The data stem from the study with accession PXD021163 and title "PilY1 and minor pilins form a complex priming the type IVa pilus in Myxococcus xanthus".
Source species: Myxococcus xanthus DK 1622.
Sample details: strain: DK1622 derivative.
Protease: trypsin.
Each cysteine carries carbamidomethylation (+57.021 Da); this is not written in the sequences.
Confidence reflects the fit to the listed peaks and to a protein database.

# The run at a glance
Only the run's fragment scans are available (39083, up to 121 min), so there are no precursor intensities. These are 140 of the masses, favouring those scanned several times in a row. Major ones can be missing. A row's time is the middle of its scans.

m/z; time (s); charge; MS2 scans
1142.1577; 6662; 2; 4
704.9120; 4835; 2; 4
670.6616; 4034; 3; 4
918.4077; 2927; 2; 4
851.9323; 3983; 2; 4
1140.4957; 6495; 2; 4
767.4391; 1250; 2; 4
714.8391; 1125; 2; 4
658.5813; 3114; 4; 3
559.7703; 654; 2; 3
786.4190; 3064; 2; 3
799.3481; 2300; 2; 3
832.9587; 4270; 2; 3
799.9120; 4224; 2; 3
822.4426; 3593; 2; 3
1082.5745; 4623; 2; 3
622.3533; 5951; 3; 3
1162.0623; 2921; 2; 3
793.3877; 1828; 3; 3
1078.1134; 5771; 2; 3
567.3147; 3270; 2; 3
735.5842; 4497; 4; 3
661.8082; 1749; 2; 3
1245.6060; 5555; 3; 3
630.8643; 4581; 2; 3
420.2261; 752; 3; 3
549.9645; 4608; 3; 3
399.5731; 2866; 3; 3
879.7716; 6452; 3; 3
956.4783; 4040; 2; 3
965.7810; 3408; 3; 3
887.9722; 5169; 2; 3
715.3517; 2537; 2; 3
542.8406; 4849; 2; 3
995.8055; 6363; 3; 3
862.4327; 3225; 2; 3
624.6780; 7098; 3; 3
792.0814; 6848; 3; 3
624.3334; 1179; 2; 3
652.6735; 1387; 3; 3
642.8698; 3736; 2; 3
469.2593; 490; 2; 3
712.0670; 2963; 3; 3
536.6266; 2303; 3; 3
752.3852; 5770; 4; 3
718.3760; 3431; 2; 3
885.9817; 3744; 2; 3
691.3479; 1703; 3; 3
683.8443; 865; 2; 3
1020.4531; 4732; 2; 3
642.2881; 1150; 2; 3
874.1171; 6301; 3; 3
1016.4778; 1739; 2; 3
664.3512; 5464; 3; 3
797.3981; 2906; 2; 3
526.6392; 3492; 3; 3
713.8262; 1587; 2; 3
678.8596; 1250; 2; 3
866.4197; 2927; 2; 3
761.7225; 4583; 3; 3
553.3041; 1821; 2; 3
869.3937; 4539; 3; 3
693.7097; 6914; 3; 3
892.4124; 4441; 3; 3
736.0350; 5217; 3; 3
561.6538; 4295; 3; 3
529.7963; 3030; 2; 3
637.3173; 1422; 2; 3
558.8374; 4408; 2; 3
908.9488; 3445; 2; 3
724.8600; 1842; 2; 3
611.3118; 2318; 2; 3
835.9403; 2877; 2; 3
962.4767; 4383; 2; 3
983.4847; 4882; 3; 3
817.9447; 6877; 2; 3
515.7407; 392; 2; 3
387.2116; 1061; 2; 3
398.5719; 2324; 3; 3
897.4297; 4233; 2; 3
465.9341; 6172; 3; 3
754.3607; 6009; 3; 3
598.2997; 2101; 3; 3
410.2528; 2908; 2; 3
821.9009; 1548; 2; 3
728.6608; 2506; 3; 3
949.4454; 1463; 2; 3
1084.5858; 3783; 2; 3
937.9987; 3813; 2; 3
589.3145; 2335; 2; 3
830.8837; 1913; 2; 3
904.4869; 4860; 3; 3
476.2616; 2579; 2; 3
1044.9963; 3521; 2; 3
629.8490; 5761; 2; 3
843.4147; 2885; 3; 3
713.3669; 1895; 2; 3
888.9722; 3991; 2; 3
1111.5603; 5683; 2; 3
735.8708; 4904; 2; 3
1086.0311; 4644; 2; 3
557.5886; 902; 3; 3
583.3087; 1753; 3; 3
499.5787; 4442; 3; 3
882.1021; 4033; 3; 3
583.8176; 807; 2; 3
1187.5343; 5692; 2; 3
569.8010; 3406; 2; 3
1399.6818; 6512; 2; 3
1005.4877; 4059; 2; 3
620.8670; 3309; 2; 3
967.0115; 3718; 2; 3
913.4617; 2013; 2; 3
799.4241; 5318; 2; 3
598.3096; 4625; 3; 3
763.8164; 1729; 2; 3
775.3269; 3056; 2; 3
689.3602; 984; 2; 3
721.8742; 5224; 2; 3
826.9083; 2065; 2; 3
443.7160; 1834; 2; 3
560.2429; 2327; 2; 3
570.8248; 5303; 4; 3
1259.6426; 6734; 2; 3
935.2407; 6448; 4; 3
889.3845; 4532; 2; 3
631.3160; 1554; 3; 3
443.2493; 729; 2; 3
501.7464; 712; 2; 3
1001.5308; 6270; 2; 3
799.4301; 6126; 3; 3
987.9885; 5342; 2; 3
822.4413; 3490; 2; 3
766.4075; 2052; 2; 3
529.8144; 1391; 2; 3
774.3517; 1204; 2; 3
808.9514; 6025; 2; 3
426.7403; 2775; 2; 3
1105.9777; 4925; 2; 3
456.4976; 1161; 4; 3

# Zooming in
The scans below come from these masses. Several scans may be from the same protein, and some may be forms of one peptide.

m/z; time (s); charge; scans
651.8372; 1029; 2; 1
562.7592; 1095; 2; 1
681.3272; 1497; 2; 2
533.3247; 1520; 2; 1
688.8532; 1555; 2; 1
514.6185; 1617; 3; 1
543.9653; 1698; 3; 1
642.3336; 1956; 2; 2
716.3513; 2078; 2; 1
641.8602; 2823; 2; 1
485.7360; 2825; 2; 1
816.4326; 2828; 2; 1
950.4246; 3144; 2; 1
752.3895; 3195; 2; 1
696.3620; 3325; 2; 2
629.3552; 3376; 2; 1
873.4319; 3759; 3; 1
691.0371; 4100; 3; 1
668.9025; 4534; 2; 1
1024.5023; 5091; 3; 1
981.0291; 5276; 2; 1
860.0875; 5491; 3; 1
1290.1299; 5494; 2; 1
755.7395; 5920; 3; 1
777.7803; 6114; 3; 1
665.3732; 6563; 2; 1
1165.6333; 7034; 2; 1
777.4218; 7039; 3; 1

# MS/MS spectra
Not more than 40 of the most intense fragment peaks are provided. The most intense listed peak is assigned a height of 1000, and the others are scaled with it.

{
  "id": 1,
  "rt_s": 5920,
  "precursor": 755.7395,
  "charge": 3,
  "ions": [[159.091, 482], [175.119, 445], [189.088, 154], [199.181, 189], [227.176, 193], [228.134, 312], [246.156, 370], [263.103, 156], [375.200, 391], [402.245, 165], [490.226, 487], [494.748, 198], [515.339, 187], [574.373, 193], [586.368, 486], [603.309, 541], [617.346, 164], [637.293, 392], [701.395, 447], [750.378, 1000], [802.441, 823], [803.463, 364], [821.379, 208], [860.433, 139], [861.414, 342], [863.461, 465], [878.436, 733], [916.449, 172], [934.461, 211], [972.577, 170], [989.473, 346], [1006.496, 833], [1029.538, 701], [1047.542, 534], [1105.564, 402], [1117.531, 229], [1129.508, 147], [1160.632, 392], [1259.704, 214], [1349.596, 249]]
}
Ions assigned:
* 175.119 = y1 +R
* 246.156 = y2 +A
* 375.200 = y3 +E
* 490.226 = y4 +D
* 603.309 = y5 +L
* 750.378 = y6 +F
* 878.436 = y7 +Q
* 1006.496 = y8 +Q
* 1105.564 = y9 +V
* 227.176 = b2 +IL
* 574.373 = b5 +PHL
* 863.461 = b8 +SSD
* 1047.542 = b10 +PS
* 1160.632 = b11 +I
* 1259.704 = b12 +V
* 860.433 = y7-H2O
* 861.414 = y7-NH3
* 989.473 = y8-NH3
* 494.748 = y8-H2O++
* 1029.538 = b10-H2O
* 199.181 = a2
* 228.134 = int VQ
* 637.293 = int PHLSSD
Likeliest peptide: ILPHLSSDPSIVQQFLDEAR, strong, 90%
Source protein: Serine/threonine protein kinase (MXAN_6669, Q1CXT7)
Likely co-fragmented peptide: STWNFHLGGEYGITDALQVR (3+), giving b2 189.088, y3 402.245, y5 586.368, y6 701.395, y7 802.441, b10 1129.508, b12 1349.596

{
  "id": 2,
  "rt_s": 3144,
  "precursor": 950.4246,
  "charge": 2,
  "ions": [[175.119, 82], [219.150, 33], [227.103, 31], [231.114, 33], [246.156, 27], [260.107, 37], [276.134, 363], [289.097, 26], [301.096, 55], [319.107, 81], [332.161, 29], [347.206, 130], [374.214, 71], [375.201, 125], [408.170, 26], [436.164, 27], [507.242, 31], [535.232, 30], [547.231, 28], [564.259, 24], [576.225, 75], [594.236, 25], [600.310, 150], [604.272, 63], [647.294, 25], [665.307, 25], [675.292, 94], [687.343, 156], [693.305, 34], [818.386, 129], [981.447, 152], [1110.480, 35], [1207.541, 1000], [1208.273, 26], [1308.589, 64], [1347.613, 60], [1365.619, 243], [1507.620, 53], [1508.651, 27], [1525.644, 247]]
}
Ions assigned:
* 175.119 = y1 +R
* 246.156 = y2 +A
* 374.214 = y3 +Q
* 600.310 = y5 +PE
* 687.343 = y6 +S
* 818.386 = y7 +M
* 981.447 = y8 +Y
* 1110.480 = y9 +E
* 1207.541 = y10 +P
* 604.272 = y10++
* 1308.589 = y11 +T
* 1365.619 = y12 +G
* 1525.644 = y13 +C
* 276.134 = b3 +AGF
* 375.201 = b4 +V
* 535.232 = b5 +C
* 693.305 = b7 +GT
* 547.231 = y9-NH3++
* 1347.613 = y12-H2O
* 1507.620 = y13-H2O
* 675.292 = b7-H2O
* 347.206 = a4
* 507.242 = a5
* 665.307 = a7
* 227.103 = int PE
* 260.107 = int VC
* 301.096 = int CGT-H2O
* 319.107 = int CGT
Likeliest peptide: AGFVCGTPEYMSPEQAR, very strong, 99%
Source protein: Serine/threonine-protein kinase pkn3 (pkn3, Q9XBQ0)

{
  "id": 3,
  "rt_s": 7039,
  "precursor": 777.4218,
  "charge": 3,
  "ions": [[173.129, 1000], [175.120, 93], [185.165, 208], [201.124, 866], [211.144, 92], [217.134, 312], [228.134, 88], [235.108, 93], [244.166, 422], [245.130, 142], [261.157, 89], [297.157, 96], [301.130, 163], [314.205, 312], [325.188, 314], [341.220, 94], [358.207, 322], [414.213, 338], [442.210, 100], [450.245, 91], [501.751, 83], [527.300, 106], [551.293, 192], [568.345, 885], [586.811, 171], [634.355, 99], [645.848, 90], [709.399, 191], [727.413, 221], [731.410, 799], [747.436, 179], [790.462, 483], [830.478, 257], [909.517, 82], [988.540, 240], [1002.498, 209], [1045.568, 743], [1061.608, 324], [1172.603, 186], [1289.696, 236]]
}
Ions assigned:
* 244.166 = y2 +PK
* 358.207 = y3 +N
* 568.345 = y5 +PI
* 731.410 = y6 +Y
* 830.478 = y7 +V
* 988.540 = y9 +GT
* 1045.568 = y10 +G
* 1289.696 = y12 +PF
* 201.124 = b2 +TV
* 314.205 = b3 +L
* 727.413 = b6 +WNL
* 709.399 = b6-H2O
* 909.517 = b8-H2O
* 173.129 = a2
* 211.144 = int PI
* 217.134 = int PF-CO
* 228.134 = int NL
* 245.130 = int PF
* 301.130 = int WN
* 325.188 = int PIN
* 341.220 = int NLI
* 414.213 = int LWN
* 527.300 = int LWNL
Likeliest peptide: TVLWNLISNPFGGTVYPINPK, very strong, 99%
Source protein: Acetyltransferase, GNAT family (MXAN_4576, Q1D3M9)
Likely co-fragmented peptide: HLGSPPDGALGVAVGTLGALVFQR (3+), giving y1 175.120, y3 450.245, y7 790.462, b11 1002.498, y10 1061.608, b13 1172.603

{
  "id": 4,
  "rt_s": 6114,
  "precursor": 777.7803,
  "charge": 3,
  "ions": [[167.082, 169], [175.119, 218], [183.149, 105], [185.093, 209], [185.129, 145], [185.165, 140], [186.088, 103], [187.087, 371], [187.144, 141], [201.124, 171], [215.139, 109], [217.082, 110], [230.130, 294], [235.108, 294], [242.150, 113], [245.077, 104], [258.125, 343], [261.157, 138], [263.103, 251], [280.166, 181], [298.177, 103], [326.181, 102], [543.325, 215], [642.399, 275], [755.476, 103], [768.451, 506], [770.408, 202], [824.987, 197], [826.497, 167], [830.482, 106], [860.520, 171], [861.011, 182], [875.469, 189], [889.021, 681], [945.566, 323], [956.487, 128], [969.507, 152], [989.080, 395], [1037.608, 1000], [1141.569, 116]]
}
Ions assigned:
* 175.119 = y1 +R
* 543.325 = y5
* 642.399 = y6 +V
* 755.476 = y7 +I
* 768.451 = y14++
* 824.987 = y15++ +L
* 860.520 = y16++ +A
* 889.021 = y17++ +G
* 945.566 = y18++ +L
* 989.080 = y19++ +S
* 1037.608 = y20++ +P
* 258.125 = b2 +AW
* 326.181 = y3-NH3
* 230.130 = a2
* 167.082 = int PS-H2O
* 185.093 = int PS
* 185.129 = int AL
* 201.124 = int SL
* 242.150 = int LGA
* 280.166 = int PSL-H2O
* 298.177 = int PSL
Likeliest peptide: AWPSLGALPERVDLAIVVTPAR, very strong, 99%
Source protein: Acetyltransferase, GNAT family (MXAN_4576, Q1D3M9)

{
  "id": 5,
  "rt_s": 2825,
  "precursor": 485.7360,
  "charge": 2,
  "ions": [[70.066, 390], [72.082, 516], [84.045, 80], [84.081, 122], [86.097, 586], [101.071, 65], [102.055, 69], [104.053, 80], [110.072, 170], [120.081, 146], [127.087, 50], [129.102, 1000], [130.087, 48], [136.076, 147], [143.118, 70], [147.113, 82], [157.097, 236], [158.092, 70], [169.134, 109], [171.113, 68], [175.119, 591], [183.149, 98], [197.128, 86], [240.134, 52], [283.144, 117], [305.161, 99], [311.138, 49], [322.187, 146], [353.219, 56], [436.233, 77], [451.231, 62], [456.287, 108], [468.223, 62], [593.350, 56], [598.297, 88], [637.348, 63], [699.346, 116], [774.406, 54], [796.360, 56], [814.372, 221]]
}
Ions assigned:
* 175.119 = y1 +R
* 322.187 = y2 +F
* 451.231 = y3 +E
* 598.297 = y4 +F
* 699.346 = y5 +T
* 814.372 = y6 +D
* 157.097 = b2 +GV
* 158.092 = y1-NH3
* 305.161 = y2-NH3
* 129.102 = a2
* 72.082 = imm(V)
* 84.045 = imm(E-H2O)
* 102.055 = imm(E)
* 120.081 = imm(F)
Likeliest peptide: GVDTFEFR, very strong, 99%
Source protein: Uncharacterized protein (MXAN_1475, Q1DC91)

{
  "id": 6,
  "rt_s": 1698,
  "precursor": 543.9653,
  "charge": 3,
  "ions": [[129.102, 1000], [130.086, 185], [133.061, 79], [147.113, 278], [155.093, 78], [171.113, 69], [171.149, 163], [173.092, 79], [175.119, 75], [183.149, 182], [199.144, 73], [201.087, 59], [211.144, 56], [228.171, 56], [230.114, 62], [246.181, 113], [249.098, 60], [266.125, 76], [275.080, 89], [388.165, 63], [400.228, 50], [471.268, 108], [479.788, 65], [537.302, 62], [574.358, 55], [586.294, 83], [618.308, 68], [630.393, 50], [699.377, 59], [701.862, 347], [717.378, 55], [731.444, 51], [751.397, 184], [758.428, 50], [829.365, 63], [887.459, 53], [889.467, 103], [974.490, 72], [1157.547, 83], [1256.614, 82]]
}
Ions assigned: no assignments
Likeliest peptide: none found

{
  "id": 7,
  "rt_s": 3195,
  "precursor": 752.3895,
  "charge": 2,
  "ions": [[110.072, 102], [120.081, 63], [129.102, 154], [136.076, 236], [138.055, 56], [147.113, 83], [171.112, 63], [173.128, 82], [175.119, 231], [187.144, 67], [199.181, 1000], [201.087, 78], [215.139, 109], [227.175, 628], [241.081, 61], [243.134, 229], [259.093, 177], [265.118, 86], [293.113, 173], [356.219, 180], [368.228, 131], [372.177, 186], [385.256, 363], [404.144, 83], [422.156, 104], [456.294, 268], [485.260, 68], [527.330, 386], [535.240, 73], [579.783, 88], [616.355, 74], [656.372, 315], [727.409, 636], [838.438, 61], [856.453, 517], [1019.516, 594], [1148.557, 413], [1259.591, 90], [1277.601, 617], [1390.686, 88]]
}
Ions assigned:
* 175.119 = y1 +R
* 385.256 = y3 +PL
* 456.294 = y4 +A
* 527.330 = y5 +A
* 656.372 = y6 +E
* 727.409 = y7 +A
* 856.453 = y8 +E
* 1019.516 = y9 +Y
* 1148.557 = y10 +E
* 1277.601 = y11 +E
* 1390.686 = y12 +L
* 227.175 = b2 +IL
* 356.219 = b3 +E
* 485.260 = b4 +E
* 368.228 = y3-NH3
* 838.438 = y8-H2O
* 1259.591 = y11-H2O
* 199.181 = a2
* 201.087 = int EA
* 215.139 = int LE-CO
* 241.081 = int EE-H2O
* 243.134 = int LE
* 259.093 = int EE
* 265.118 = int EY-CO
* 293.113 = int EY
* 372.177 = int LEE
* 404.144 = int EEY-H2O
* 422.156 = int EEY
* 535.240 = int LEEY
* 136.076 = imm(Y)
Likeliest peptide: ILEEYEAEAAPLR, very strong, 99%
Source protein: Chromosome segregation protein SMC (MXAN_3550, Q1D6I0)

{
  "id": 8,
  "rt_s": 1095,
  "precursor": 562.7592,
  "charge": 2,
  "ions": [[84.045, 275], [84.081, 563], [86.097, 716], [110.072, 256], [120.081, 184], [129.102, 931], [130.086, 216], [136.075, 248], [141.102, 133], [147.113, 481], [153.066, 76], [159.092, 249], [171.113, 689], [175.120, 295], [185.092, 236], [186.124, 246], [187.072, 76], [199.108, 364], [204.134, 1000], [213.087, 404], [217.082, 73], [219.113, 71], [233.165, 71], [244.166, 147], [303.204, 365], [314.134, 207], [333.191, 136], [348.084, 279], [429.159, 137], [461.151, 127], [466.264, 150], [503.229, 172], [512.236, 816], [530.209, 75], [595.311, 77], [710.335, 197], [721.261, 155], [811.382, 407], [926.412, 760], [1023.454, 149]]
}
Ions assigned:
* 147.113 = y1 +K
* 204.134 = y2 +G
* 303.204 = y3 +V
* 466.264 = y4 +Y
* 595.311 = y5 +E
* 710.335 = y6 +D
* 811.382 = y7 +T
* 926.412 = y8 +D
* 1023.454 = y9 +P
* 512.236 = y9++
* 199.108 = b2 +TP
* 314.134 = b3 +D
* 530.209 = b5 +TD
* 129.102 = y1-H2O
* 130.086 = y1-NH3
* 186.124 = y2-H2O
* 503.229 = y9-H2O++
* 171.113 = a2
* 185.092 = int PD-CO
* 213.087 = int PD
* 217.082 = int DT
* 429.159 = int PDTD
* 461.151 = int DTDE
* 84.045 = imm(E-H2O)
* 84.081 = imm(K-NH3)
* 136.075 = imm(Y)
Likeliest peptide: TPDTDEYVGK, very strong, 99%
Source protein: Serine/threonine-protein kinase pkn3 (pkn3, Q9XBQ0)

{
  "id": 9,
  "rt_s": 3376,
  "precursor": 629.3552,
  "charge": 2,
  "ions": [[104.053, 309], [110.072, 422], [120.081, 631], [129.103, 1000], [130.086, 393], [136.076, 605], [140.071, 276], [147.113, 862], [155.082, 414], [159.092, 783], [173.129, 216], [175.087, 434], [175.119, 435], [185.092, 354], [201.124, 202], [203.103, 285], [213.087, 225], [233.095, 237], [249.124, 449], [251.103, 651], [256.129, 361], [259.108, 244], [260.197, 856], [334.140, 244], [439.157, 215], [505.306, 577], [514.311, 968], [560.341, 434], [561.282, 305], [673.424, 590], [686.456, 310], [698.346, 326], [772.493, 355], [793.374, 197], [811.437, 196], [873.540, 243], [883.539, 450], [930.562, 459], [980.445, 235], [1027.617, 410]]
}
Ions assigned:
* 147.113 = y1 +K
* 260.197 = y2 +L
* 560.341 = y5 +AQT
* 673.424 = y6 +L
* 772.493 = y7 +V
* 873.540 = y8 +T
* 930.562 = y9 +G
* 1027.617 = y10 +P
* 514.311 = y10++
* 129.103 = y1-H2O
* 130.086 = y1-NH3
* 505.306 = y10-H2O++
* 213.087 = b2-H2O
* 203.103 = a2
* 256.129 = int TPG
Likeliest peptide: ETPGTVLAQTLK, very strong, 99%
Source protein: Uncharacterized protein (MXAN_1475, Q1DC91)

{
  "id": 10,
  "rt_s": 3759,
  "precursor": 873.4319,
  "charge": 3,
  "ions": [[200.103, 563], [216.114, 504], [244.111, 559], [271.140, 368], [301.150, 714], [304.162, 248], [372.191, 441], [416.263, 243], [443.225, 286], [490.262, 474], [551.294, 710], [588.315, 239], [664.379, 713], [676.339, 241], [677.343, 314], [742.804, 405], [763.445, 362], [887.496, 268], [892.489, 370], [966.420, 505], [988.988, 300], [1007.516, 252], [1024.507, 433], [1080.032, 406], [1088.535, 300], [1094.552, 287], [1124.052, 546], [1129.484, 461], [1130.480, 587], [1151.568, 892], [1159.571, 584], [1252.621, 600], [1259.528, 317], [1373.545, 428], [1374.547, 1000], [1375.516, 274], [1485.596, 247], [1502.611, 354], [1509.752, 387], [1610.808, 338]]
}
Ions assigned:
* 551.294 = y5
* 664.379 = y6 +L
* 763.445 = y7 +V
* 892.489 = y8 +E
* 1007.516 = y9 +D
* 1094.552 = y10 +S
* 1151.568 = y11 +G
* 1252.621 = y12 +T
* 1509.752 = y15 +GSL
* 1610.808 = y16 +T
* 988.988 = y20++
* 1024.507 = y21++ +A
* 1088.535 = y22++ +Q
* 1124.052 = y23++ +A
* 1159.571 = y24++ +A
* 301.150 = b3 +TAQ
* 372.191 = b4 +A
* 443.225 = b5 +A
* 1080.032 = y22-NH3++
* 200.103 = int AQ
* 271.140 = int AQA
Likeliest peptide: TAQAAQAAASHTGSLTGSDEVLSAAFR, very strong, 99%
Source protein: Acetyltransferase, GNAT family (MXAN_4576, Q1D3M9)

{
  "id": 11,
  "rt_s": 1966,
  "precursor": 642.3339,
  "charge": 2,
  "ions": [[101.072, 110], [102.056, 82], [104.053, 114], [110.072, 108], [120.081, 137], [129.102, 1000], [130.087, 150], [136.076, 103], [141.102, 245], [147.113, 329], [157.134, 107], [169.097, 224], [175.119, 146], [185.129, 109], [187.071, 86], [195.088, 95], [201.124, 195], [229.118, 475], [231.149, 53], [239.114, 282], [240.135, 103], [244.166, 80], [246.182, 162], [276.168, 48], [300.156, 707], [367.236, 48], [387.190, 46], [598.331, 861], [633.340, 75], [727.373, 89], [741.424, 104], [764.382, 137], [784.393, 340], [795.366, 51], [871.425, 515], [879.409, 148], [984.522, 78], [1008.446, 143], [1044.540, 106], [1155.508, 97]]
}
Ions assigned:
* 175.119 = y1 +R
* 598.331 = y6
* 727.373 = y7 +E
* 784.393 = y8 +G
* 871.425 = y9 +S
* 229.118 = b2 +LD
* 300.156 = b3 +A
* 201.124 = a2
* 141.102 = int PA-CO
* 157.134 = int AL-CO
* 169.097 = int PA
* 185.129 = int AL
* 187.071 = int DA
* 240.135 = int PAA
* 387.190 = int DALS
* 102.056 = imm(E)
Likeliest peptide: LDALSGEPPAASR, very strong, 99%
Source protein: Serine/threonine protein kinase (MXAN_6669, Q1CXT7)

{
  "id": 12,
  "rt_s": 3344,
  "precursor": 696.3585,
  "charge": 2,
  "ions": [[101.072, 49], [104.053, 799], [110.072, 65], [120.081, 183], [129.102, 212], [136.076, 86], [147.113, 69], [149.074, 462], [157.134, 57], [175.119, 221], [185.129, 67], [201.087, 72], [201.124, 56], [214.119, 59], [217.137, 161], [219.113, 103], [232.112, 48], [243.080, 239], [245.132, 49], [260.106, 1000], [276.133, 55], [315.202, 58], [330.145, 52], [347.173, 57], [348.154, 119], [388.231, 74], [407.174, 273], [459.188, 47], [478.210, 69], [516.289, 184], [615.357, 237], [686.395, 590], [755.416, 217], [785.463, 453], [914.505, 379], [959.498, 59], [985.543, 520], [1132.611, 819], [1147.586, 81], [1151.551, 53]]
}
Ions assigned:
* 175.119 = y1 +R
* 388.231 = y3 +NV
* 516.289 = y4 +Q
* 615.357 = y5 +V
* 686.395 = y6 +A
* 785.463 = y7 +V
* 914.505 = y8 +E
* 985.543 = y9 +A
* 1132.611 = y10 +F
* 260.106 = b2 +MQ
* 407.174 = b3 +F
* 478.210 = b4 +A
* 243.080 = b2-NH3
* 232.112 = a2
* 201.087 = int AE
* 214.119 = int NV
* 219.113 = int FA
* 276.133 = int QF
* 330.145 = int FAE-H2O
* 347.173 = int QFA
* 348.154 = int FAE
* 101.072 = imm(Q)
* 104.053 = imm(M)
* 120.081 = imm(F)
Likeliest peptide: MQFAEVAVQNVR, very strong, 99%
Source protein: Chromosome segregation protein SMC (MXAN_3550, Q1D6I0)

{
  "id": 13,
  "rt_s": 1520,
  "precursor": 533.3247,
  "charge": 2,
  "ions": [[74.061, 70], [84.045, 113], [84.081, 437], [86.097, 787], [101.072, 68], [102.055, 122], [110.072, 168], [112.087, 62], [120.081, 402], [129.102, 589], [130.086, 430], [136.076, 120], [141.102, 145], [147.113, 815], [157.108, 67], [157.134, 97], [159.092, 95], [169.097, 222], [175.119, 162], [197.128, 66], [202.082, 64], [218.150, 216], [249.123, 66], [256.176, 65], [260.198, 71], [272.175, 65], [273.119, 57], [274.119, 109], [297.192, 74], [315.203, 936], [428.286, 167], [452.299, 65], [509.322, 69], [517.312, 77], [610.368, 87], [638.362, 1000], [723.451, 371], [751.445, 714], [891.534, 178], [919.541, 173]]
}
Ions assigned:
* 147.113 = y1 +K
* 218.150 = y2 +A
* 315.203 = y3 +P
* 428.286 = y4 +L
* 256.176 = b2 +RV
* 452.299 = b4 +PV
* 509.322 = b5 +G
* 638.362 = b6 +E
* 751.445 = b7 +L
* 919.541 = b9 +PA
* 129.102 = y1-H2O
* 130.086 = y1-NH3
* 297.192 = y3-H2O
* 891.534 = y9-H2O
* 610.368 = a6
* 723.451 = a7
* 141.102 = int PA-CO
* 169.097 = int PA
* 197.128 = int VP
* 84.045 = imm(E-H2O)
* 84.081 = imm(K-NH3)
* 86.097 = imm(L/I)
* 102.055 = imm(E)
* 112.087 = imm(R-NH3)
Likeliest peptide: RVPVGELPAK, very strong, 99%
Source protein: Chromosome segregation protein SMC (MXAN_3550, Q1D6I0)

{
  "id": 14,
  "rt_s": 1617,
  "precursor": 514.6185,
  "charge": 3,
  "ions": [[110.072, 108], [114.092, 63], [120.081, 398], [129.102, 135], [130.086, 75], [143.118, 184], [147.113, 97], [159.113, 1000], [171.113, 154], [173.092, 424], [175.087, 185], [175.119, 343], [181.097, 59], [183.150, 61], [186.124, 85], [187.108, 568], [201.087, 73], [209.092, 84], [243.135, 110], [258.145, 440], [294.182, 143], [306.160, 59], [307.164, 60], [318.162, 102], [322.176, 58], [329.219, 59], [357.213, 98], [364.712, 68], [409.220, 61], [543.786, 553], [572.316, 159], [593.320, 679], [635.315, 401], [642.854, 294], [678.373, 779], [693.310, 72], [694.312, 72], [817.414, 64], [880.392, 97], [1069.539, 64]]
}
Ions assigned:
* 175.119 = y1 +R
* 572.316 = y6
* 364.712 = y7++ +R
* 543.786 = y11++
* 593.320 = y12++ +V
* 642.854 = y13++ +V
* 678.373 = y14++ +A
* 187.108 = b2 +SV
* 258.145 = b3 +A
* 357.213 = b4 +V
* 1069.539 = y11-NH3
* 159.113 = a2
* 329.219 = a4
* 143.118 = int VA-CO
* 171.113 = int VA
* 173.092 = int AT
Likeliest peptide: SVAVVGATERPGSVGR, strong, 90%
Source protein: Acetyltransferase, GNAT family (MXAN_4576, Q1D3M9)

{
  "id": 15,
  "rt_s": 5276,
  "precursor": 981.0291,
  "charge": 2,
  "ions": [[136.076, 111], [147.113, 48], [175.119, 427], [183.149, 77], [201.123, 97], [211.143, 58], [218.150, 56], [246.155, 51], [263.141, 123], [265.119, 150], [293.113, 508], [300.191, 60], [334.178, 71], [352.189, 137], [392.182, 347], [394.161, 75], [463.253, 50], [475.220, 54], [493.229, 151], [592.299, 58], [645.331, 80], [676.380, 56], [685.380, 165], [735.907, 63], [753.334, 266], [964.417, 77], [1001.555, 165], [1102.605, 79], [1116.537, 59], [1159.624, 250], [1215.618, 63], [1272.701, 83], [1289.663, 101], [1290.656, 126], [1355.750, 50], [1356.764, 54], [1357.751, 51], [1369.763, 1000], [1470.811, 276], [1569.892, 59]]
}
Ions assigned:
* 175.119 = y1 +R
* 246.155 = y2 +A
* 1001.555 = y10
* 1102.605 = y11 +T
* 1159.624 = y12 +G
* 1272.701 = y13 +L
* 1369.763 = y14 +P
* 685.380 = y14++
* 1470.811 = y15 +T
* 735.907 = y15++
* 293.113 = b2 +YE
* 392.182 = b3 +V
* 592.299 = b5 +VT
* 676.380 = y14-H2O++
* 265.119 = a2
* 183.149 = int PL-CO
* 201.123 = int VT
* 211.143 = int PL
* 300.191 = int VVT
* 136.076 = imm(Y)
Likeliest peptide: YEVVTPLGTGGMAQVLVAR, very strong, 99%
Source protein: Serine/threonine protein kinase (MXAN_6669, Q1CXT7)

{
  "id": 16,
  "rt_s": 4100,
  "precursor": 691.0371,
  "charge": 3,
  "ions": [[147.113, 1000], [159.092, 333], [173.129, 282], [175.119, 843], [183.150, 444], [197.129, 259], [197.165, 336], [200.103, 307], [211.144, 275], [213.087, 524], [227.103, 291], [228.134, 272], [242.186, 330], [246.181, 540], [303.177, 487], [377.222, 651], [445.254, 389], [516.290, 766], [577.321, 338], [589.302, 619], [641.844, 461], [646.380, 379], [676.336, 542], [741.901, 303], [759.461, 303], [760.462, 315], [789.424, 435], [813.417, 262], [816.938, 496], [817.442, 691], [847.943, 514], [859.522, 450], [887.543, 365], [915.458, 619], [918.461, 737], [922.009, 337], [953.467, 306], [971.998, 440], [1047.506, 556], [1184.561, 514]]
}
Ions assigned:
* 147.113 = y1 +K
* 246.181 = y2 +V
* 377.222 = y3 +M
* 589.302 = y5 +PD
* 676.336 = y6 +S
* 789.424 = y7 +L
* 918.461 = y8 +E
* 1047.506 = y9 +E
* 1184.561 = y10 +H
* 813.417 = y14++
* 915.458 = y16++ +GF
* 971.998 = y17++ +L
* 242.186 = b2 +KL
* 887.543 = b8
* 577.321 = b10++ +HE
* 641.844 = b11++ +E
* 741.901 = b13++ +LS
* 847.943 = b15++ +PD
* 213.087 = int PD
Likeliest peptide: KLGFSILQHEELSPDMVK, very strong, 99%
Source protein: Acetyltransferase, GNAT family (MXAN_4576, Q1D3M9)

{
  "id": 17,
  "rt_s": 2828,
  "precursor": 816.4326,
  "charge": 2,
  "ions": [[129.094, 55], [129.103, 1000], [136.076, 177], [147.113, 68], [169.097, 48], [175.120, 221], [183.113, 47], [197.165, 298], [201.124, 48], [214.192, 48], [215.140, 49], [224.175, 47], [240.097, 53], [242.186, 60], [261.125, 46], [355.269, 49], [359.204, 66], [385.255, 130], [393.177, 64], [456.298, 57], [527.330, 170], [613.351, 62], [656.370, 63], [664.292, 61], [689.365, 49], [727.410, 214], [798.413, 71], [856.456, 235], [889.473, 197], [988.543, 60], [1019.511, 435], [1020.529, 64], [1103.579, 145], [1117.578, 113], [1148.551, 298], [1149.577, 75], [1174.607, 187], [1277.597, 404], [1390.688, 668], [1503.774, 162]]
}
Compared with scan 7, the neutral mass is about 128.09 Da heavier. Shared peaks include that scan's y5, y6, y7, y8, y9, y10, y11 and y12. Shifted by that mass: that scan's b2 to 355.269 (b3 here), b4 to 613.351 (b5 here).
Ions assigned:
* 175.120 = y1 +R
* 385.255 = y3 +PL
* 456.298 = y4 +A
* 527.330 = y5 +A
* 656.370 = y6 +E
* 727.410 = y7 +A
* 856.456 = y8 +E
* 1019.511 = y9 +Y
* 1148.551 = y10 +E
* 1277.597 = y11 +E
* 1390.688 = y12 +L
* 1503.774 = y13 +I
* 242.186 = b2 +KI
* 355.269 = b3 +L
* 613.351 = b5 +EE
* 224.175 = b2-H2O
* 214.192 = a2
* 169.097 = int AP
* 136.076 = imm(Y)
Likeliest peptide: KILEEYEAEAAPLR, very strong, 99%
Source protein: Chromosome segregation protein SMC (MXAN_3550, Q1D6I0)

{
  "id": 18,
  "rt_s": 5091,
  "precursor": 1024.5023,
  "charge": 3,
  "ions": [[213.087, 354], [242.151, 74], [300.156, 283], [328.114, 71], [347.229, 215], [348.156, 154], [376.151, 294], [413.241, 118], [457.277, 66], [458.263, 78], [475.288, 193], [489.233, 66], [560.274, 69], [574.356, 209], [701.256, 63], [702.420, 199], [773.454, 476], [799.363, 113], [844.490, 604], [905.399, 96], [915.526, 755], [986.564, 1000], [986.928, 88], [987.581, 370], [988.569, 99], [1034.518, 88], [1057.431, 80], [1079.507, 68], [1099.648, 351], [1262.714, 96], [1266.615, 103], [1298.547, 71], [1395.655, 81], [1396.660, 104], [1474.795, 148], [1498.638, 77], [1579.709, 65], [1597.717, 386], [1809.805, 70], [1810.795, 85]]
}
Ions assigned:
* 347.229 = y3 +SLK
* 475.288 = y4 +Q
* 574.356 = y5 +V
* 702.420 = y6 +Q
* 773.454 = y7 +A
* 844.490 = y8 +A
* 915.526 = y9 +A
* 458.263 = y9++
* 986.564 = y10 +A
* 1099.648 = y11 +L
* 1262.714 = y12 +Y
* 1474.795 = y14 +PD
* 300.156 = b3 +VAE
* 413.241 = b4 +L
* 1034.518 = b9
* 1266.615 = b11 +TM
* 1395.655 = b12 +E
* 1597.717 = b14 +SD
* 799.363 = b14++
* 1809.805 = b16 +PD
* 905.399 = b16++
* 986.928 = b17++ +Y
* 457.277 = y4-H2O
* 1079.507 = y20-NH3++
* 1579.709 = b14-H2O
* 213.087 = int DP
* 242.151 = int LQ
* 328.114 = int DPD
* 376.151 = int PDY
* 489.233 = int PDYL
* 560.274 = int PDYLA
* 1396.660 = b12 isotope
* 1810.795 = b16 isotope
Likeliest peptide: VAELQDQLHTMESDPDYLAAAAQVQSLK, very strong, 99%
Source protein: Chromosome segregation protein SMC (MXAN_3550, Q1D6I0)

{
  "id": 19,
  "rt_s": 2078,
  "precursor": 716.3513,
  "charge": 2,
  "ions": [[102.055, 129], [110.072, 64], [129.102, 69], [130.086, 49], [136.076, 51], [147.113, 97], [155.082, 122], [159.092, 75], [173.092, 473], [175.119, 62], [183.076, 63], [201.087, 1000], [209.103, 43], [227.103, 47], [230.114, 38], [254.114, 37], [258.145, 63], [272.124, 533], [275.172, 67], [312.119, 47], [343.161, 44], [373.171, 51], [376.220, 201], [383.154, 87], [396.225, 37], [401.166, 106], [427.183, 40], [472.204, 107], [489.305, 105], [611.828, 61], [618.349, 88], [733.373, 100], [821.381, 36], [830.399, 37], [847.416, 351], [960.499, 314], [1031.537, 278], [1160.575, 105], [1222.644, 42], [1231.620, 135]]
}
Ions assigned:
* 147.113 = y1 +K
* 275.172 = y2 +Q
* 376.220 = y3 +T
* 489.305 = y4 +L
* 618.349 = y5 +E
* 733.373 = y6 +D
* 847.416 = y7 +N
* 960.499 = y8 +L
* 1031.537 = y9 +A
* 1160.575 = y10 +E
* 1231.620 = y11 +A
* 201.087 = b2 +AE
* 272.124 = b3 +A
* 401.166 = b4 +E
* 472.204 = b5 +A
* 129.102 = y1-H2O
* 130.086 = y1-NH3
* 258.145 = y2-NH3
* 183.076 = b2-H2O
* 254.114 = b3-H2O
* 383.154 = b4-H2O
* 173.092 = a2
* 373.171 = a4
* 230.114 = int TQ
* 343.161 = int LND
* 102.055 = imm(E)
Likeliest peptide: AEAEALNDELTQK, very strong, 99%
Source protein: Chromosome segregation protein SMC (MXAN_3550, Q1D6I0)

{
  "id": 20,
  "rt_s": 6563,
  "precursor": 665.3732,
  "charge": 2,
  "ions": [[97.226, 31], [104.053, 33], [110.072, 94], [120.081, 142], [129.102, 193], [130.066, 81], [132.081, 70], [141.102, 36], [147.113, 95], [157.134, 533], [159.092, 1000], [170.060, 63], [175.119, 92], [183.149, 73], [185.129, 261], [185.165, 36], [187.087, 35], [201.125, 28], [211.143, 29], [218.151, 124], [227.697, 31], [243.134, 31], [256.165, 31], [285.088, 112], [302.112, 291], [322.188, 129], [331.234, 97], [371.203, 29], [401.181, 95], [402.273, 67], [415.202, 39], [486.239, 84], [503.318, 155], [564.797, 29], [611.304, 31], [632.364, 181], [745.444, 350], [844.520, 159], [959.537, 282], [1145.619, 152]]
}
Ions assigned:
* 147.113 = y1 +K
* 218.151 = y2 +A
* 331.234 = y3 +L
* 402.273 = y4 +A
* 503.318 = y5 +T
* 632.364 = y6 +E
* 745.444 = y7 +L
* 844.520 = y8 +V
* 959.537 = y9 +D
* 1145.619 = y10 +W
* 185.129 = b2 +AL
* 371.203 = b3 +W
* 486.239 = b4 +D
* 129.102 = y1-H2O
* 201.125 = y2-NH3
* 564.797 = y10-NH3++
* 157.134 = a2
* 243.134 = int LE
* 256.165 = int ALA
* 302.112 = int WD
* 401.181 = int WDV
* 159.092 = imm(W)
Likeliest peptide: ALWDVLETALAK, very strong, 99%
Source protein: Serine/threonine protein kinase (MXAN_6669, Q1CXT7)

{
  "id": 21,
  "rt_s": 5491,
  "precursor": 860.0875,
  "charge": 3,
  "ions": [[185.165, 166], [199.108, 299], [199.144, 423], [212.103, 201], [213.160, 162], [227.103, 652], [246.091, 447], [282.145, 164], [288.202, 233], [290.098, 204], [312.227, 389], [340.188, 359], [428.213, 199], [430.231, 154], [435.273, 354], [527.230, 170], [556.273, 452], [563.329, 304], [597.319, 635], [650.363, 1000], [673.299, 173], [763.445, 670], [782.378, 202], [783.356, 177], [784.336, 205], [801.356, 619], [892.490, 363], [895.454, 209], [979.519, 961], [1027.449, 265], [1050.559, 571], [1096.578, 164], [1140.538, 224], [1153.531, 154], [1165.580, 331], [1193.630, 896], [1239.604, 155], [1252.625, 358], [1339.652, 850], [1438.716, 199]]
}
Ions assigned:
* 288.202 = y2 +LR
* 435.273 = y3 +F
* 563.329 = y4 +Q
* 650.363 = y5 +S
* 763.445 = y6 +I
* 892.490 = y7 +E
* 979.519 = y8 +S
* 1050.559 = y9 +A
* 1165.580 = y10 +D
* 1252.625 = y11 +S
* 1339.652 = y12 +S
* 1438.716 = y13 +V
* 246.091 = b2 +MN
* 673.299 = b6
* 801.356 = b7 +Q
* 1027.449 = b9 +PE
* 1140.538 = b10 +L
* 1239.604 = b11 +V
* 527.230 = b5-H2O
* 783.356 = b7-H2O
* 784.336 = b7-NH3
* 185.165 = int LV-CO
* 199.108 = int PT
* 212.103 = int NP
* 213.160 = int LV
* 227.103 = int PE
* 290.098 = int SSD
* 340.188 = int PEL
* 428.213 = int PTTQ
* 556.273 = int PTTQQ
Likeliest peptide: MNPTTQQPELVSSDASEISQFLR, very strong, 99%
Source protein: Chromosome segregation protein SMC (MXAN_3550, Q1D6I0)

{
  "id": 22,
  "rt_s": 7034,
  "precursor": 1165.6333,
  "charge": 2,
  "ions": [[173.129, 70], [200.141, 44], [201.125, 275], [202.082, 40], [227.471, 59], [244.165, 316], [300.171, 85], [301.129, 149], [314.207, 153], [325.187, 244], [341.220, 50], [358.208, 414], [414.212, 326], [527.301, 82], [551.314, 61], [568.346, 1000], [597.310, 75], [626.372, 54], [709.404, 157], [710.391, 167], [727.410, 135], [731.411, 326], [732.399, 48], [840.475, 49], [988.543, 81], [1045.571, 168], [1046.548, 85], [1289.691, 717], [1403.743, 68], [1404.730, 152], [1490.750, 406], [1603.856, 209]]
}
The same neutral mass as scan 3, in a different charge state and at about the same time. Shared peaks include that scan's b6, y2, y3, y5, y6, y9, y10 and y12.
Ions assigned:
* 244.165 = y2 +PK
* 358.208 = y3 +N
* 568.346 = y5 +PI
* 731.411 = y6 +Y
* 988.543 = y9 +GTV
* 1045.571 = y10 +G
* 1289.691 = y12 +PF
* 1403.743 = y13 +N
* 1490.750 = y14 +S
* 1603.856 = y15 +I
* 201.125 = b2 +TV
* 314.207 = b3 +L
* 727.410 = b6 +WNL
* 551.314 = y5-NH3
* 597.310 = b5-NH3
* 709.404 = b6-H2O
* 710.391 = b6-NH3
* 173.129 = a2
* 202.082 = int SN
* 300.171 = int LW
* 301.129 = int WN
* 325.187 = int PIN
* 341.220 = int NLI
* 414.212 = int LWN
* 527.301 = int LWNL
Likeliest peptide: TVLWNLISNPFGGTVYPINPK, very strong, 99%
Source protein: Acetyltransferase, GNAT family (MXAN_4576, Q1D3M9)

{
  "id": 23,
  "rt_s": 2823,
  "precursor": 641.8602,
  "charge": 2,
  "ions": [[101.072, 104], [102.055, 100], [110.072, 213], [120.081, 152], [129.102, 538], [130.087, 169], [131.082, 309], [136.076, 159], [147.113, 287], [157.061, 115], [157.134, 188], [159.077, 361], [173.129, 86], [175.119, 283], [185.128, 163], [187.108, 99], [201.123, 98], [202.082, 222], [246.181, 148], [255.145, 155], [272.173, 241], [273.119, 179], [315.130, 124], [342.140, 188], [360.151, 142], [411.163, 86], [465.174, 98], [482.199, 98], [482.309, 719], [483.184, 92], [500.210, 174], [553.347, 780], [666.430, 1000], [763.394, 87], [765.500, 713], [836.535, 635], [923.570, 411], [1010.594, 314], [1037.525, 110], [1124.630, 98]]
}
Ions assigned:
* 175.119 = y1 +R
* 272.173 = y2 +P
* 482.309 = y4 +PL
* 553.347 = y5 +A
* 666.430 = y6 +L
* 765.500 = y7 +V
* 836.535 = y8 +A
* 923.570 = y9 +S
* 1010.594 = y10 +S
* 159.077 = b2 +SA
* 273.119 = b3 +N
* 360.151 = b4 +S
* 255.145 = y2-NH3
* 342.140 = b4-H2O
* 500.210 = b6-H2O
* 131.082 = a2
* 157.134 = int LA-CO
* 185.128 = int LA
* 202.082 = int NS
Likeliest peptide: SANSSAVLAPLPR, very strong, 99%
Source protein: Serine/threonine-protein kinase pkn3 (pkn3, Q9XBQ0)

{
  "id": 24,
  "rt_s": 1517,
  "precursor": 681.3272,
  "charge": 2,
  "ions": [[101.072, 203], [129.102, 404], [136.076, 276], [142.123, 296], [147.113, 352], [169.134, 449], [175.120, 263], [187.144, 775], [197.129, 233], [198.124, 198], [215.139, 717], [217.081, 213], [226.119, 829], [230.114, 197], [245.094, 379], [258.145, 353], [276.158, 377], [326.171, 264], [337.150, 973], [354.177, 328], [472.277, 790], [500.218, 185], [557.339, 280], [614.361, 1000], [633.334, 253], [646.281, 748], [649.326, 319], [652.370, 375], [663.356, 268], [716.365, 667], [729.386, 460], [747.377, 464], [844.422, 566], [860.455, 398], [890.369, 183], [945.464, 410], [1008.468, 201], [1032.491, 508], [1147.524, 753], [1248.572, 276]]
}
Ions assigned:
* 175.120 = y1 +R
* 557.339 = y5
* 614.361 = y6 +G
* 729.386 = y7 +D
* 844.422 = y8 +D
* 945.464 = y9 +T
* 1032.491 = y10 +S
* 1147.524 = y11 +D
* 1248.572 = y12 +T
* 215.139 = b2 +IT
* 197.129 = b2-H2O
* 187.144 = a2
* 226.119 = int GPA
Likeliest peptide: ITDSTDDGPALTR, strong, 90%
Source protein: Serine/threonine-protein kinase pkn3 (pkn3, Q9XBQ0)

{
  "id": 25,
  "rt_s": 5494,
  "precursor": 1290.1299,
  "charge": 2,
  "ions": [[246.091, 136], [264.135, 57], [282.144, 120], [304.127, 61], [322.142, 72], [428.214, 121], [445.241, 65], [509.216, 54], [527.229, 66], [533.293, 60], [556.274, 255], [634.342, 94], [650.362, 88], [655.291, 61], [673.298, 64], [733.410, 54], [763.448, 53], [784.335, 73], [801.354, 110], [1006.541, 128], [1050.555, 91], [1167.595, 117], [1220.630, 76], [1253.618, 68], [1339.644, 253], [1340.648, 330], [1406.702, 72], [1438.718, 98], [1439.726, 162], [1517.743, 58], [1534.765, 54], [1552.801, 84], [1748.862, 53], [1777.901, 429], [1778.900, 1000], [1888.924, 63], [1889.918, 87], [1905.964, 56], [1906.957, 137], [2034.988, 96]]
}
Ions assigned:
* 650.362 = y5
* 763.448 = y6 +I
* 1050.555 = y9 +ASE
* 1339.644 = y12 +SSD
* 1438.718 = y13 +V
* 1777.901 = y16 +PEL
* 1905.964 = y17 +Q
* 246.091 = b2 +MN
* 673.298 = b6
* 801.354 = b7 +Q
* 1534.765 = y14-NH3
* 1888.924 = y17-NH3
* 527.229 = b5-H2O
* 655.291 = b6-H2O
* 784.335 = b7-NH3
* 428.214 = int PTTQ
* 556.274 = int PTTQQ
* 1340.648 = y12 isotope
* 1439.726 = y13 isotope
* 1778.900 = y16 isotope
* 1889.918 = y17-NH3 isotope
* 1906.957 = y17 isotope
Likeliest peptide: MNPTTQQPELVSSDASEISQFLR picked at isotope +1, strong, 90%
Source protein: Chromosome segregation protein SMC (MXAN_3550, Q1D6I0)

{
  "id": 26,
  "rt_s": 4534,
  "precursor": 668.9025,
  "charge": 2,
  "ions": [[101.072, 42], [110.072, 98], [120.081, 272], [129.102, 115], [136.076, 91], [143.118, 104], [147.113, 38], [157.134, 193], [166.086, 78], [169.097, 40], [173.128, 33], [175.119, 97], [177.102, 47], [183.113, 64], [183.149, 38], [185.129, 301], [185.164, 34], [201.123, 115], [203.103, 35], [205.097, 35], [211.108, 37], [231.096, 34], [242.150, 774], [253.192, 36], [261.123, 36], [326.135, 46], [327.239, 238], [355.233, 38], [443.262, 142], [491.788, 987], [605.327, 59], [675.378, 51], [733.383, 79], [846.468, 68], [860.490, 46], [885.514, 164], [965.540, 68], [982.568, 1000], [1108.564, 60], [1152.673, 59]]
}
Ions assigned:
* 175.119 = y1 +R
* 675.378 = y6
* 885.514 = y8 +PL
* 443.262 = y8++
* 982.568 = y9 +P
* 491.788 = y9++
* 1152.673 = y11 +GL
* 185.129 = b2 +AL
* 242.150 = b3 +G
* 355.233 = b4 +L
* 965.540 = y9-NH3
* 860.490 = b9-NH3
* 157.134 = a2
* 327.239 = a4
* 203.103 = int TT
Likeliest peptide: ALGLPPLNTTLAR, very strong, 99%
Source protein: Acetyltransferase, GNAT family (MXAN_4576, Q1D3M9)
Likely co-fragmented peptide: EVDFLQTLSER (2+), giving y5 605.327, y6 733.383, y7 846.468, y9 1108.564

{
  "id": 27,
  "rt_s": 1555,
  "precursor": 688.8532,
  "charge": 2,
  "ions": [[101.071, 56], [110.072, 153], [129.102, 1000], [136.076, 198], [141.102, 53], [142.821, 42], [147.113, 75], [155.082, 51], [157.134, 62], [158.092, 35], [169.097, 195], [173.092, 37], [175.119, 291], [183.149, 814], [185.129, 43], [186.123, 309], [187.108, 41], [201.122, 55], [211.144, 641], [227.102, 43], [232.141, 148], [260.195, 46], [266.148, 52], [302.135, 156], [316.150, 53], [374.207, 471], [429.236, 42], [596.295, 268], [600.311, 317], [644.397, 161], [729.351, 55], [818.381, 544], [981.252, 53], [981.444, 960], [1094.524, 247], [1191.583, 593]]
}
Ions assigned:
* 175.119 = y1 +R
* 600.311 = y5
* 818.381 = y7 +MS
* 981.444 = y8 +Y
* 1094.524 = y9 +L
* 1191.583 = y10 +P
* 596.295 = y10++
* 186.123 = b2 +GK
* 158.092 = y1-NH3
* 169.097 = b2-NH3
* 266.148 = b3-NH3
* 183.149 = int PL-CO
* 211.144 = int PL
* 227.102 = int PE
* 374.207 = int PLY
* 101.071 = imm(Q)
* 136.076 = imm(Y)
Likeliest peptide: GKPLYMSPEQAR, very strong, 99%
Source protein: Serine/threonine protein kinase (MXAN_6669, Q1CXT7)

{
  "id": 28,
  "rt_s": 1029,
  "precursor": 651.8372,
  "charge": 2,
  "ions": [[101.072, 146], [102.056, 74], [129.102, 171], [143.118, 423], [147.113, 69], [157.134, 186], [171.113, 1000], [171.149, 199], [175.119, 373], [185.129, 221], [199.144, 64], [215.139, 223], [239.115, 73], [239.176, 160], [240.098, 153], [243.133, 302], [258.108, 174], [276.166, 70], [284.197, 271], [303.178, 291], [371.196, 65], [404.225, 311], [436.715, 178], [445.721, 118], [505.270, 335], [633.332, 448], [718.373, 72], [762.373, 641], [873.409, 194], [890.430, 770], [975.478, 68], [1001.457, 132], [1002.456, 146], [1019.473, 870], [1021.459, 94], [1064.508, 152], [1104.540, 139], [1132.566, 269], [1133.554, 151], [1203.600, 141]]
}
Ions assigned:
* 175.119 = y1 +R
* 303.178 = y3 +GA
* 404.225 = y4 +T
* 505.270 = y5 +T
* 633.332 = y6 +Q
* 762.373 = y7 +E
* 890.430 = y8 +Q
* 445.721 = y8++
* 1019.473 = y9 +E
* 1132.566 = y10 +I
* 1203.600 = y11 +A
* 171.113 = b2 +VA
* 284.197 = b3 +I
* 873.409 = y8-NH3
* 436.715 = y8-H2O++
* 1001.457 = y9-H2O
* 1002.456 = y9-NH3
* 143.118 = a2
* 157.134 = int AI-CO
* 185.129 = int AI
* 215.139 = int IE-CO
* 240.098 = int EQ-H2O
* 243.133 = int IE
* 258.108 = int EQ
* 101.072 = imm(Q)
* 102.056 = imm(E)
Likeliest peptide: VAIEQEQTTGAR, very strong, 99%
Source protein: Immunity MXAN-0049 protein domain-containing protein (MXAN_1254, Q1DCW2)

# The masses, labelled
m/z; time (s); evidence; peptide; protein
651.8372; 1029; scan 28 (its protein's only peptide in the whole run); VAIEQEQTTGAR; Immunity MXAN-0049 protein domain-containing protein (Q1DCW2) (rests on one peptide)
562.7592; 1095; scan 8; TPDTDEYVGK; pkn3
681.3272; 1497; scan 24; ITDSTDDGPALTR; pkn3
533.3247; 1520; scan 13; RVPVGELPAK; Chromosome segregation protein SMC (Q1D6I0)
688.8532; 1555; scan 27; GKPLYMSPEQAR; Serine/threonine protein kinase (Q1CXT7)
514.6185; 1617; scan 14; SVAVVGATERPGSVGR; Acetyltransferase, GNAT family (Q1D3M9)
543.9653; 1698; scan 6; unlabelled; -
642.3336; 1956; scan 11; LDALSGEPPAASR; Serine/threonine protein kinase (Q1CXT7)
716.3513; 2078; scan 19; AEAEALNDELTQK; Chromosome segregation protein SMC (Q1D6I0)
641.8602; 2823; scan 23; SANSSAVLAPLPR; pkn3
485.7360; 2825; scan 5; GVDTFEFR; Uncharacterized protein (Q1DC91)
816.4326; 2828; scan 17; KILEEYEAEAAPLR; Chromosome segregation protein SMC (Q1D6I0)
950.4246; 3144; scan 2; AGFVCGTPEYMSPEQAR; pkn3
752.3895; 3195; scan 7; ILEEYEAEAAPLR; Chromosome segregation protein SMC (Q1D6I0)
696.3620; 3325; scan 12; MQFAEVAVQNVR; Chromosome segregation protein SMC (Q1D6I0)
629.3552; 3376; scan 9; ETPGTVLAQTLK; Uncharacterized protein (Q1DC91)
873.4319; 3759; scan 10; TAQAAQAAASHTGSLTGSDEVLSAAFR; Acetyltransferase, GNAT family (Q1D3M9)
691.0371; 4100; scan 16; KLGFSILQHEELSPDMVK; Acetyltransferase, GNAT family (Q1D3M9)
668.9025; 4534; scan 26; ALGLPPLNTTLAR; Acetyltransferase, GNAT family (Q1D3M9)
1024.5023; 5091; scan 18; VAELQDQLHTMESDPDYLAAAAQVQSLK; Chromosome segregation protein SMC (Q1D6I0)
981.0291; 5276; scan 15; YEVVTPLGTGGMAQVLVAR; Serine/threonine protein kinase (Q1CXT7)
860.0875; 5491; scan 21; MNPTTQQPELVSSDASEISQFLR; Chromosome segregation protein SMC (Q1D6I0)
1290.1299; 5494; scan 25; MNPTTQQPELVSSDASEISQFLR picked at isotope +1; Chromosome segregation protein SMC (Q1D6I0)
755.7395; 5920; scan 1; ILPHLSSDPSIVQQFLDEAR; Serine/threonine protein kinase (Q1CXT7)
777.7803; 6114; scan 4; AWPSLGALPERVDLAIVVTPAR; Acetyltransferase, GNAT family (Q1D3M9)
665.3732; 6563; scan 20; ALWDVLETALAK; Serine/threonine protein kinase (Q1CXT7)
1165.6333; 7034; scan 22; TVLWNLISNPFGGTVYPINPK; Acetyltransferase, GNAT family (Q1D3M9)
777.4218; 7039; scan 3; TVLWNLISNPFGGTVYPINPK; Acetyltransferase, GNAT family (Q1D3M9)

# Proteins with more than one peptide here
- Scans 1, 11, 15, 20 and 27: 5 peptides of Serine/threonine protein kinase (MXAN_6669, Q1CXT7). These scans cover residues 17-29, 35-53, 69-88, 208-219 and 273-284 of its 356 residues.
- Scans 2, 8, 23 and 24: 4 peptides of Serine/threonine-protein kinase pkn3 (pkn3, Q9XBQ0). These scans cover residues 3-12, 170-199 and 302-314 of its 547 residues.
- Scans 3, 4, 10, 14, 16, 22 and 26: 6 peptides of Acetyltransferase, GNAT family (MXAN_4576, Q1D3M9). These scans cover residues 39-75, 84-105, 271-297, 647-659 and 894-911 of its 916 residues.
- Scans 5 and 9: 2 peptides of Uncharacterized protein (MXAN_1475, Q1DC91). These scans cover residues 154-161 and 202-213 of its 374 residues.
- Scans 7, 12, 13, 17, 18, 19, 21 and 25: 7 peptides of Chromosome segregation protein SMC (MXAN_3550, Q1D6I0). These scans cover residues 1-12, 95-117, 364-377, 405-445 and 550-559 of its 633 residues.